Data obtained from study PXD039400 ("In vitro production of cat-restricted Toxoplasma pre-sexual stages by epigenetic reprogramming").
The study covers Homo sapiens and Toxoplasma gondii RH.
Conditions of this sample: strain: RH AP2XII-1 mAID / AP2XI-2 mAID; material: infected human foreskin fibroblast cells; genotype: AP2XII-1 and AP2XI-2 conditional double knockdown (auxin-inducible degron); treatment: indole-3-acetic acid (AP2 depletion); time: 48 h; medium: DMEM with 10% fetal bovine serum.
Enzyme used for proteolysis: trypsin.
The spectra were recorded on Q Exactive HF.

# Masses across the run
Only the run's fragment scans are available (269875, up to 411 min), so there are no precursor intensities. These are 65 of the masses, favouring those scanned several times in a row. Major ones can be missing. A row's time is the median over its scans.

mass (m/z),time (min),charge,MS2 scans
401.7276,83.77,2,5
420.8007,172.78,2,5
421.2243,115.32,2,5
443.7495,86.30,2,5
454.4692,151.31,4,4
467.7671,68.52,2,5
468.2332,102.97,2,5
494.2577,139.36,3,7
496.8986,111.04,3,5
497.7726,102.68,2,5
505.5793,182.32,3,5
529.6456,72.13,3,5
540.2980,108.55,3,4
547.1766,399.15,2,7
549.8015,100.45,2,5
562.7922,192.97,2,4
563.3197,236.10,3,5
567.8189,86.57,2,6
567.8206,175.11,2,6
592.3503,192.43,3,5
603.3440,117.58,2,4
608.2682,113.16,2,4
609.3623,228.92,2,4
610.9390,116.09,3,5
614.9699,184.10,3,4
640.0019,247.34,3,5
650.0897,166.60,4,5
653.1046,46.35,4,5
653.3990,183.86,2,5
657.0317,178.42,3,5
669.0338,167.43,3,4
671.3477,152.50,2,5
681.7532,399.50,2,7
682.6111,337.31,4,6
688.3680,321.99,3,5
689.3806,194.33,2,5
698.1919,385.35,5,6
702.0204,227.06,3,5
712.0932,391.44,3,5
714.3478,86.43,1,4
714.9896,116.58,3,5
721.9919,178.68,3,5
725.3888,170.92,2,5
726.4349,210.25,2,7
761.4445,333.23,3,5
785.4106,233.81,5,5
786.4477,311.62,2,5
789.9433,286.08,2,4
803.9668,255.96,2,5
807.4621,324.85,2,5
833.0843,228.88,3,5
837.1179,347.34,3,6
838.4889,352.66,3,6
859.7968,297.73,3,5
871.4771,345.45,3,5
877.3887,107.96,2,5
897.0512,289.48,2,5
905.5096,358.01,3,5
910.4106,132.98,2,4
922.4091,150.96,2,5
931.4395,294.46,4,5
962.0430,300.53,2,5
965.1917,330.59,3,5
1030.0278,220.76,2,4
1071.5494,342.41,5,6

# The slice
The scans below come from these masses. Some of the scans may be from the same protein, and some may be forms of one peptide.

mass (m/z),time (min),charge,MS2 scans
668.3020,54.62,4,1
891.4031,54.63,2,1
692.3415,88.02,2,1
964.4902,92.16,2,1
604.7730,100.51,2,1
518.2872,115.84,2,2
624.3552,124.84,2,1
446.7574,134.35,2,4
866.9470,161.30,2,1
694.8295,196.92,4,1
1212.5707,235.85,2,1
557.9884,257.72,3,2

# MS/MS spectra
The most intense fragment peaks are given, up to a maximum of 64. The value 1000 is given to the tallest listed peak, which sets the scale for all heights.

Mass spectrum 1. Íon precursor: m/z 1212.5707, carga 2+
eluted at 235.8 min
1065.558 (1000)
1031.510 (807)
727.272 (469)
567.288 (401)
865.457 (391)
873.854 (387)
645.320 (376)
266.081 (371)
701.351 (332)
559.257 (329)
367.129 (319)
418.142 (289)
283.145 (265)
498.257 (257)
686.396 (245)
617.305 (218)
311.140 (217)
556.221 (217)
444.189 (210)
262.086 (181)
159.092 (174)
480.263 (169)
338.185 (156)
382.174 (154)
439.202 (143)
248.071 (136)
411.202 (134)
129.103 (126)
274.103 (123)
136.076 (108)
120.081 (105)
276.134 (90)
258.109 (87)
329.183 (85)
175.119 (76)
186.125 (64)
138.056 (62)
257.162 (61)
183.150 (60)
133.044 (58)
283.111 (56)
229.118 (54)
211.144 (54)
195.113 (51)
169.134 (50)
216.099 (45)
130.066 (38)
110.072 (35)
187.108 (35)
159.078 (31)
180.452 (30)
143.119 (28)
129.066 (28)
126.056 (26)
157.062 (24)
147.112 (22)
Peptide candidates:
1. YFAGKPISAEFISDAVWSSTC[Carbamidomethyl]S via the M+1 peak (prob. 85%)
What each peak is: 727.272 is y6, 567.288 is b5, 266.081 is y2, 367.129 is y3, 283.145 is a2, 498.257 is internal PISAE, 311.140 is b2, 159.092 is Imm-W, 382.174 is b3, 439.202 is b4, 248.071 is y2-H2O, 411.202 is a4, 274.103 is internal SDA, 136.076 is Imm-Y, 120.081 is Imm-F, 276.134 is internal FAG, 257.162 is internal AGK, 133.044 is Imm-C(cam)

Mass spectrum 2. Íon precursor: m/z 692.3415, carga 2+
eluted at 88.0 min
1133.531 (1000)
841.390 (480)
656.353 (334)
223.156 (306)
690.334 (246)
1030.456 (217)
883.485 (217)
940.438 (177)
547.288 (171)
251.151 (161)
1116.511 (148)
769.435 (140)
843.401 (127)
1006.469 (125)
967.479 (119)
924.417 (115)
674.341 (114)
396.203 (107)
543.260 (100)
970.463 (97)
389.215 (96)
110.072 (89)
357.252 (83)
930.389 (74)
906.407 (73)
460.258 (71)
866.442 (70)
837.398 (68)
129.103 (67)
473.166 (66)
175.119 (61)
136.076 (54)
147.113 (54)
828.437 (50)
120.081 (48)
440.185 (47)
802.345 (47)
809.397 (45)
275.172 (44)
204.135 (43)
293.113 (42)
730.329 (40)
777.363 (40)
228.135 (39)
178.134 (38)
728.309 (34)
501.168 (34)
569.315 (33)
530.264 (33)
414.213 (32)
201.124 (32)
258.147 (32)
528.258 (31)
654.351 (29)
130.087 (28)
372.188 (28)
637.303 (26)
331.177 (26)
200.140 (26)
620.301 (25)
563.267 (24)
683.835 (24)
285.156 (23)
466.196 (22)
Peptide candidates:
1. HIYEFFSANAGK (prob. 99%)
What each peak is: 1133.531 is y10, 223.156 is a2, 690.334 is b5, 547.288 is y6, 251.151 is b2, 1116.511 is y10-NH3, 924.417 is b7, 396.203 is b3-H2O, 543.260 is b4, 970.463 is y9, 389.215 is y4, 110.072 is Imm-H, 906.407 is b7-H2O, 460.258 is y5, 837.398 is b6, 129.103 is y1-H2O, 136.076 is Imm-Y, 147.113 is y1, 120.081 is Imm-F, 440.185 is internal YEF, 809.397 is a6, 275.172 is y3, 204.135 is y2, 293.113 is internal YE, 530.264 is y6-NH3, 414.213 is b3, 258.147 is y3-NH3, 130.087 is y1-NH3, 372.188 is y4-NH3, 683.835 is parent-NH3^2

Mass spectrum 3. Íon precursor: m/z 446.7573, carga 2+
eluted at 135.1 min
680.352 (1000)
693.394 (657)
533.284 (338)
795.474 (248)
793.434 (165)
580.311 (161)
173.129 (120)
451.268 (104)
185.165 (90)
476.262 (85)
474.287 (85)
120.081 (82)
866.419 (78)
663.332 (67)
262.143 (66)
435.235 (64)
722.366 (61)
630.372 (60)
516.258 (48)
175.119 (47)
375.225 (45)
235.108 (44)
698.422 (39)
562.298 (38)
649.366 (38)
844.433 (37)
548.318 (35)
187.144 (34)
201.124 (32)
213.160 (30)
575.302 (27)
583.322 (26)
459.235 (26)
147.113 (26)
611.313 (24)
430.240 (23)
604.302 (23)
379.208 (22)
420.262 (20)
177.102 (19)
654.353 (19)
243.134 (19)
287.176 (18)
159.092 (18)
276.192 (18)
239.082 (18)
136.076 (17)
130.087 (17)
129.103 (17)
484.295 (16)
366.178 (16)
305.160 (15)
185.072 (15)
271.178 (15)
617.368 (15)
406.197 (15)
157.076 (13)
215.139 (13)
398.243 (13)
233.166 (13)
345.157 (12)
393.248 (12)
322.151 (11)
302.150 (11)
Peptide candidates:
1. VLFGPFGR (prob. 99%)
What each peak is: 680.352 is y6, 533.284 is y5, 793.434 is y7, 185.165 is a2, 476.262 is y4, 120.081 is Imm-F, 663.332 is y6-NH3, 516.258 is y5-NH3, 175.119 is y1, 213.160 is b2, 459.235 is y4-NH3, 379.208 is y3, 302.150 is internal FGP

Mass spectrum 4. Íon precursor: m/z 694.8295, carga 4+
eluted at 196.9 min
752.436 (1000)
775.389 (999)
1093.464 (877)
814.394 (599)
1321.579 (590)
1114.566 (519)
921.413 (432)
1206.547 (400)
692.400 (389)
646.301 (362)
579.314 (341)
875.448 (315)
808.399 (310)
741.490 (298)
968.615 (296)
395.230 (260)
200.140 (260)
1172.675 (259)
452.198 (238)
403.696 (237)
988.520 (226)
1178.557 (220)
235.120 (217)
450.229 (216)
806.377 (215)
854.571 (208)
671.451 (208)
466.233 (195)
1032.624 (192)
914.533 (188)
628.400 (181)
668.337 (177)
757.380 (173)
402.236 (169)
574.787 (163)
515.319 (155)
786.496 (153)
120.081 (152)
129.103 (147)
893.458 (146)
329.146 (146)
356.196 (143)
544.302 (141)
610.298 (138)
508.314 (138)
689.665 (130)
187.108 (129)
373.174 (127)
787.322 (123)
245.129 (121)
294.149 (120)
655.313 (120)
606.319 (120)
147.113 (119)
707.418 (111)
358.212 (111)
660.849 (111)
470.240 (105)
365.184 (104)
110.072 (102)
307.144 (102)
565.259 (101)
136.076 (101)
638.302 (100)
Peptide candidates:
1. DVNLKEDPHFFLDLGDDVRDEC[Carbamidomethyl]K (prob. 90%)
What each peak is: 1093.464 is y9, 814.394 is b7, 1321.579 is y11, 921.413 is y7, 1206.547 is y10, 452.198 is y7-H2O^2, 403.696 is y6^2, 1178.557 is b10-NH3, 806.377 is y6, 120.081 is Imm-F, 129.103 is y1-H2O, 329.146 is b3, 187.108 is a2, 373.174 is internal KED, 147.113 is y1, 110.072 is Imm-H, 307.144 is y2
Looks chimeric with: NLQNLLILTAM[Oxidation]K [z=2] - 294.149 is y2, 356.196 is b3, 365.184 is y3, 466.233 is y4, 470.240 is b4, 692.400 is y6

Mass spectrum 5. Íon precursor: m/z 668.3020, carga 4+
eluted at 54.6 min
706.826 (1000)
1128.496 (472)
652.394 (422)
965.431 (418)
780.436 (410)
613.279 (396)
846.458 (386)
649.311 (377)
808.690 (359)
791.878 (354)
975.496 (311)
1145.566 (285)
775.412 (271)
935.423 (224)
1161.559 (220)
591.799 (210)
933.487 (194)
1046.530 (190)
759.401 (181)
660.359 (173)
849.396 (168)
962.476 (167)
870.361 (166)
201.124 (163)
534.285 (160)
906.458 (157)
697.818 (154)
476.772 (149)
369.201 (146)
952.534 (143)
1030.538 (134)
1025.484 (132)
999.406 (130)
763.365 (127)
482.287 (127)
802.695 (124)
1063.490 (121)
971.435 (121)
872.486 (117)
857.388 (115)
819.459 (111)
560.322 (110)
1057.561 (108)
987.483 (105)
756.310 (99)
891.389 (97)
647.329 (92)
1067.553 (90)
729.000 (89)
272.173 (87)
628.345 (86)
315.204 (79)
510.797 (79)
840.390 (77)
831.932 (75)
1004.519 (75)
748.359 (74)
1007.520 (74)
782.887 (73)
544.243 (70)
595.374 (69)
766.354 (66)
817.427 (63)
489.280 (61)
Peptide candidates:
1. DLQEKDEDDGLDDDDGDKGLIHGR (prob. 99%)
What each peak is: 706.826 is y13^2, 652.394 is y6, 649.311 is y12^2, 791.878 is y15^2, 591.799 is y11^2, 849.396 is y16^2, 201.124 is a2, 534.285 is y10^2, 697.818 is y13-H2O^2, 476.772 is y9^2, 369.201 is y3, 952.534 is y9, 763.365 is y14^2, 482.287 is y4, 971.435 is y18^2, 1067.553 is y10, 729.000 is y20^3, 840.390 is y16-H2O^2, 595.374 is y5

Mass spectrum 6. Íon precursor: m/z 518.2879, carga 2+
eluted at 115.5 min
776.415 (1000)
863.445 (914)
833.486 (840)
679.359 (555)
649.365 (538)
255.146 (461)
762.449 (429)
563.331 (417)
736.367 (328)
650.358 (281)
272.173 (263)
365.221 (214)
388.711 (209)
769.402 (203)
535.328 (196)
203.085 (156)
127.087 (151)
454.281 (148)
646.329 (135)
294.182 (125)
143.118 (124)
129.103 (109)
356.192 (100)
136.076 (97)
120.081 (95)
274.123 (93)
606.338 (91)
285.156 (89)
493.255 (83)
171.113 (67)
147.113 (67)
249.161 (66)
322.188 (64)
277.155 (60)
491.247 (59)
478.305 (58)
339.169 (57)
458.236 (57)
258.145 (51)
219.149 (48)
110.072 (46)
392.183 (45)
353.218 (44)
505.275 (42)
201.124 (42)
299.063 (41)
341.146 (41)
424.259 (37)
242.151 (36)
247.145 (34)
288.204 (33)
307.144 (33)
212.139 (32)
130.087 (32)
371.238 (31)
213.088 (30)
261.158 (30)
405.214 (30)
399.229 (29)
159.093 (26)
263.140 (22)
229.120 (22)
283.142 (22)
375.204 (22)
Peptide candidates:
1. AMALNGIAFK (prob. 99%)
What each peak is: 833.486 is y8, 649.365 is y6, 762.449 is y7, 365.221 is y3, 535.328 is y5, 203.085 is b2, 294.182 is y2, 129.103 is y1-H2O, 356.192 is internal ALNG, 120.081 is Imm-F, 274.123 is b3, 285.156 is internal LNG, 147.113 is y1, 277.155 is y2-NH3, 478.305 is y4, 242.151 is internal GIA, 130.087 is y1-NH3

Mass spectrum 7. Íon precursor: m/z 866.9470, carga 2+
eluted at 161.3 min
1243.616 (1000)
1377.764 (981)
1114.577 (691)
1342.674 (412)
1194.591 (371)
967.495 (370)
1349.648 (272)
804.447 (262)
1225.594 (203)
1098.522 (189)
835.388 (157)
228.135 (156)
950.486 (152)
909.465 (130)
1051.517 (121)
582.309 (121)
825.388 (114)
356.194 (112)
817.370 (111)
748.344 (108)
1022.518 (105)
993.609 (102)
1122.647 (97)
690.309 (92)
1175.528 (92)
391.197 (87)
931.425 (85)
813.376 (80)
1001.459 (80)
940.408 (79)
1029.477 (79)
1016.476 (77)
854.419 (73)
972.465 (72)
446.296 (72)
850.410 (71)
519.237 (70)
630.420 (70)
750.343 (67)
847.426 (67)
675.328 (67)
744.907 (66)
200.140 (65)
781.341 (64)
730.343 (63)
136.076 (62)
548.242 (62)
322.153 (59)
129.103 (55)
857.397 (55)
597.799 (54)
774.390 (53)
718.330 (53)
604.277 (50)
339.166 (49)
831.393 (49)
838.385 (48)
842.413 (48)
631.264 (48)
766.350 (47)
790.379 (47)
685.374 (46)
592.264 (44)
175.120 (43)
Peptide candidates:
1. GVAYVEFYTQESVIK (prob. 99%)
What each peak is: 1243.616 is y10, 1114.577 is y9, 1342.674 is y11, 967.495 is y8, 804.447 is y7, 1225.594 is y10-H2O, 228.135 is b3, 950.486 is y8-NH3, 391.197 is b4, 446.296 is y4, 200.140 is a3, 136.076 is Imm-Y, 129.103 is a2

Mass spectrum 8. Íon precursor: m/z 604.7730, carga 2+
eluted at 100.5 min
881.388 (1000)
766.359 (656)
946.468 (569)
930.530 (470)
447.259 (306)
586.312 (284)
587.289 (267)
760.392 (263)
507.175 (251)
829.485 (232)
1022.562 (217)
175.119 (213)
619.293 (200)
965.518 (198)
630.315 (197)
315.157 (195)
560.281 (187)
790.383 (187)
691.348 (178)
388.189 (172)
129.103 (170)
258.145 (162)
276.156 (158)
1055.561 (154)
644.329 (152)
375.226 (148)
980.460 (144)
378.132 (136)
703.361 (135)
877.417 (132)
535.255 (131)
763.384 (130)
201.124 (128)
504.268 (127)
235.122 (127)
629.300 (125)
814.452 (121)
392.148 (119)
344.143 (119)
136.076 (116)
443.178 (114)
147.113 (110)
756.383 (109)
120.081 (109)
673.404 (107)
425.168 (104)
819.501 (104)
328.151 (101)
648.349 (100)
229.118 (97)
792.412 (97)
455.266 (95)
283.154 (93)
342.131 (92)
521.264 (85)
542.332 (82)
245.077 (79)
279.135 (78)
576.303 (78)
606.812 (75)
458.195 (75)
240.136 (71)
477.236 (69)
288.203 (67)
Peptide candidates:
1. [Acetyl]-GDLDFDEVEK (prob. 99%)
What each peak is: 881.388 is y7, 766.359 is y6, 507.175 is internal DFDE, 619.293 is y5, 129.103 is y1-H2O, 258.145 is y2-H2O, 276.156 is y2, 375.226 is y3, 378.132 is internal DFD, 504.268 is y4, 392.148 is internal FDE, 344.143 is internal DLD, 443.178 is b4, 147.113 is y1, 120.081 is Imm-F, 425.168 is b4-H2O, 328.151 is b3

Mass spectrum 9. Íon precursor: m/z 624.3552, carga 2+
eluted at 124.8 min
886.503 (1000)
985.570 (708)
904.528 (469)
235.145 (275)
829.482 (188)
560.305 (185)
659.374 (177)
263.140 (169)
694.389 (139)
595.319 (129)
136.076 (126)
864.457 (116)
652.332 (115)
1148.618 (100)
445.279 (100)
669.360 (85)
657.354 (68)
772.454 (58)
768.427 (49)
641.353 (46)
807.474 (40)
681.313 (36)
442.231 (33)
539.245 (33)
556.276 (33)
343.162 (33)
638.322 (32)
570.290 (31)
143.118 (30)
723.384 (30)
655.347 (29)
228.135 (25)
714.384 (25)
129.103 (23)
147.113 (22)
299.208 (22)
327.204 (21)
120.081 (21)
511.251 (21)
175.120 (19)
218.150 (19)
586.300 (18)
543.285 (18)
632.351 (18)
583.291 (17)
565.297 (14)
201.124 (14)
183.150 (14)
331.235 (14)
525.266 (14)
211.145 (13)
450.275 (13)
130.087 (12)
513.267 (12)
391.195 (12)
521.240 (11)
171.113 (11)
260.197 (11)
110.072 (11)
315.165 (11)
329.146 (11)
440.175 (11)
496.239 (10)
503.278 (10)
Peptide candidates:
1. VYVGGLVDNLAK (prob. 99%)
What each peak is: 886.503 is y9, 985.570 is y10, 235.145 is a2, 829.482 is y8, 560.305 is y5, 659.374 is y6, 263.140 is b2, 136.076 is Imm-Y, 445.279 is y4, 772.454 is y7, 442.231 is internal LVDN, 343.162 is internal DNL, 143.118 is internal GL-CO, 228.135 is internal NL, 129.103 is y1-H2O, 147.113 is y1, 327.204 is internal VGGL, 218.150 is y2, 201.124 is y2-NH3, 331.235 is y3, 130.087 is y1-NH3, 171.113 is internal GL, 329.146 is internal VDN

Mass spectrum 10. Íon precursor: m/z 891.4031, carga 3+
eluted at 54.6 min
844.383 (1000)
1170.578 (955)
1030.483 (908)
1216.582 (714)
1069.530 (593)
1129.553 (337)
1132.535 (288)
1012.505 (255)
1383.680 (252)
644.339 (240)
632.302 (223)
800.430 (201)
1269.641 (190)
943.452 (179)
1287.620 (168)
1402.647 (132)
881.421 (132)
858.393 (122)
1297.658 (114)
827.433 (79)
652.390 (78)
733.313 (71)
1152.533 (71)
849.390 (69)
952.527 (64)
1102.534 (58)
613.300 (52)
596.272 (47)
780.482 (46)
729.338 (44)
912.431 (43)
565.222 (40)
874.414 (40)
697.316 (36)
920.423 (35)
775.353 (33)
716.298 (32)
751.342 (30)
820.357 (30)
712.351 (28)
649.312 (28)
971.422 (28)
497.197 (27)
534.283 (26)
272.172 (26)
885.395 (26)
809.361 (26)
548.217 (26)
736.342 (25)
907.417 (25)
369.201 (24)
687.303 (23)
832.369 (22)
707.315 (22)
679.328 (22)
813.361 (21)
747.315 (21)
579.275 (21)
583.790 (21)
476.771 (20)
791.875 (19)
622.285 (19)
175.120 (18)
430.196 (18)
Peptide candidates:
1. DLQEKDEDDGLDDDDGDKGLIHGR via the M+2 peak (prob. 90%)
What each peak is: 858.393 is b7, 652.390 is y6, 849.390 is y16^2, 952.527 is y9, 780.482 is y7, 729.338 is b6, 649.312 is y12^2, 971.422 is y18^2, 534.283 is y10^2, 369.201 is y3, 476.771 is y9^2, 791.875 is y15^2, 175.120 is y1

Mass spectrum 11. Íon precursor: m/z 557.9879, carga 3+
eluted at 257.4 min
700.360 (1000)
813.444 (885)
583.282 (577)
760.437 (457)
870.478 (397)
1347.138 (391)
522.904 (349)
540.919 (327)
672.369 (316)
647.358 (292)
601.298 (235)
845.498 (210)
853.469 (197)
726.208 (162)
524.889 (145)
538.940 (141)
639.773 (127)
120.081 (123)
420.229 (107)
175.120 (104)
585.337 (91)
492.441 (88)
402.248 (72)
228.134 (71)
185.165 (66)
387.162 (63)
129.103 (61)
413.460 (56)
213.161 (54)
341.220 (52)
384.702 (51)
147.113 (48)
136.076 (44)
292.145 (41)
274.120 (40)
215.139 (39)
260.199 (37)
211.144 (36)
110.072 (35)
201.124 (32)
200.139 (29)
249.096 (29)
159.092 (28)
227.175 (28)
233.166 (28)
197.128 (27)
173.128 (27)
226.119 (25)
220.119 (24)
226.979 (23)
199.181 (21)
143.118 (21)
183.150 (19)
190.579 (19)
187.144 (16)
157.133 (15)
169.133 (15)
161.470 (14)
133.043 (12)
Peptide candidates:
1. RDDLTVLVLNLC[Carbamidomethyl]LK (prob. 99%)
What each peak is: 700.360 is b6, 813.444 is b7, 583.282 is b5-H2O, 760.437 is y6, 672.369 is a6, 647.358 is y5, 601.298 is b5, 420.229 is y3, 228.134 is internal LN, 185.165 is internal VL-CO, 387.162 is b3, 129.103 is y1-H2O, 213.161 is internal VL, 341.220 is internal LNL, 147.113 is y1, 292.145 is b5-H2O^2, 274.120 is internal LC[Carbamidomethyl], 215.139 is internal LT, 260.199 is y2, 201.124 is internal TV, 200.139 is internal LN-CO, 197.128 is internal LT-H2O, 173.128 is internal TV-CO, 187.144 is internal LT-CO, 133.043 is Imm-C(cam)

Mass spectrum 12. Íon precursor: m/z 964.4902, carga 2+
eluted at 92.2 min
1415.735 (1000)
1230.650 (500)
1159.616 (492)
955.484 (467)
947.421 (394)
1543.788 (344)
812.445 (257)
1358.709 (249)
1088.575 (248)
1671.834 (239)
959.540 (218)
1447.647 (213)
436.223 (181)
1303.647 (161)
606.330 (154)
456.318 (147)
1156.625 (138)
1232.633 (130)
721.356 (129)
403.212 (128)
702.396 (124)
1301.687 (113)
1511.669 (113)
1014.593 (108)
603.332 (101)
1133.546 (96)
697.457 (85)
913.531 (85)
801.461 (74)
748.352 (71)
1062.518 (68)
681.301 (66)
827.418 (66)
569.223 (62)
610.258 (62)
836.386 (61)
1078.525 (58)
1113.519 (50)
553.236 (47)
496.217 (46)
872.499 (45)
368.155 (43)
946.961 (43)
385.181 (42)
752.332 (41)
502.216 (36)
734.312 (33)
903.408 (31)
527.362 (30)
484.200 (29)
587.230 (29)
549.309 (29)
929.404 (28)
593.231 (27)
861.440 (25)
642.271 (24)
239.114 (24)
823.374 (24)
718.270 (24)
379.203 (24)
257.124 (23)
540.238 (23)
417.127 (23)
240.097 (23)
Peptide candidates:
1. QQQQGGAAAESAVVSIPMR (prob. 99%)
What each peak is: 1415.735 is y15, 1230.650 is y12, 1159.616 is y11, 955.484 is parent-H2O^2, 1543.788 is y16, 1358.709 is y14, 1088.575 is y10, 1671.834 is y17, 959.540 is y9, 403.212 is y3, 702.396 is y6, 1301.687 is y13, 603.332 is y5, 801.461 is y7, 681.301 is b7-NH3, 827.418 is y17-H2O^2, 610.258 is b6-NH3, 553.236 is b5-NH3, 496.217 is b4-NH3, 872.499 is y8, 368.155 is b3-NH3, 385.181 is b3, 752.332 is b8-NH3, 239.114 is b2-H2O, 823.374 is b9-NH3, 257.124 is b2, 240.097 is b2-NH3

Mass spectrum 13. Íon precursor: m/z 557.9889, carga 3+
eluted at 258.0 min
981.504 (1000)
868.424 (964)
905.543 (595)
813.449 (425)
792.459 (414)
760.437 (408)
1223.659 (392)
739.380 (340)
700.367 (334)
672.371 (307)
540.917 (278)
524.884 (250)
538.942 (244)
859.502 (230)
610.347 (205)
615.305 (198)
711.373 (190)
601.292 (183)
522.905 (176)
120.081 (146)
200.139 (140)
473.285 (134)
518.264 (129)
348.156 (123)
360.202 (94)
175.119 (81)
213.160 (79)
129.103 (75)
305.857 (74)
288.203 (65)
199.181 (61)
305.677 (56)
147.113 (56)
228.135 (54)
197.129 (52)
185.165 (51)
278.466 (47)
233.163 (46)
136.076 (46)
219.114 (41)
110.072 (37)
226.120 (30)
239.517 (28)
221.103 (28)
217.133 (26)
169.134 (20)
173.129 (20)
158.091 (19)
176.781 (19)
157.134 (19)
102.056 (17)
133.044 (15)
The same precursor as scan 11. The peaks in common include scan 11's b5, b6, b7, y1 and y6.
Peptide candidates:
1. RDDLTVLVLNLC[Carbamidomethyl]LK (prob. 90%)
What each peak is: 813.449 is b7, 760.437 is y6, 700.367 is b6, 672.371 is a6, 859.502 is y7, 601.292 is b5, 129.103 is y1-H2O, 147.113 is y1, 133.044 is Imm-C(cam)

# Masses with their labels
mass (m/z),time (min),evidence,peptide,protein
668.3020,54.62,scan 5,DLQEKDEDDGLDDDDGDKGLIHGR,"Splicing factor protein, putative (B6K8V1)"
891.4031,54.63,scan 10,DLQEKDEDDGLDDDDGDKGLIHGR via the M+2 peak,"Splicing factor protein, putative (B6K8V1)"
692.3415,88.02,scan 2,HIYEFFSANAGK,"Splicing factor protein, putative (B6K8V1)"
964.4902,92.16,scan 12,QQQQGGAAAESAVVSIPMR,"Splicing factor protein, putative (B6K8V1)"
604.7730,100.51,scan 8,[Acetyl]-GDLDFDEVEK,"Splicing factor protein, putative (B6K8V1)"
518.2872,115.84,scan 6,AMALNGIAFK,"Splicing factor protein, putative (B6K8V1)"
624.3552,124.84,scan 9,VYVGGLVDNLAK,"Splicing factor protein, putative (B6K8V1)"
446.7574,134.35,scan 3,VLFGPFGR,"Splicing factor protein, putative (B6K8V1)"
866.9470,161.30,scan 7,GVAYVEFYTQESVIK,"Splicing factor protein, putative (B6K8V1)"
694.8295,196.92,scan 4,DVNLKEDPHFFLDLGDDVRDEC[Carbamidomethyl]K,"Splicing factor protein, putative (B6K8V1)"
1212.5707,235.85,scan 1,YFAGKPISAEFISDAVWSSTC[Carbamidomethyl]S via the M+1 peak,"Splicing factor protein, putative (B6K8V1)"
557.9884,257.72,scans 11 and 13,RDDLTVLVLNLC[Carbamidomethyl]LK,"Splicing factor protein, putative (B6K8V1)"

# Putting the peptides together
- Scans 1, 2, 3, 4, 5, 6, 7, 8, 9, 10, 11, 12 and 13: 11 peptides of Splicing factor protein, putative (BN1205_096630, B6K8V1, Toxoplasma gondii). These scans cover residues 2-11, 215-228, 233-244, 261-285, 307-337, 345-352, 470-493, 550-572 and 612-633 of its 633 residues.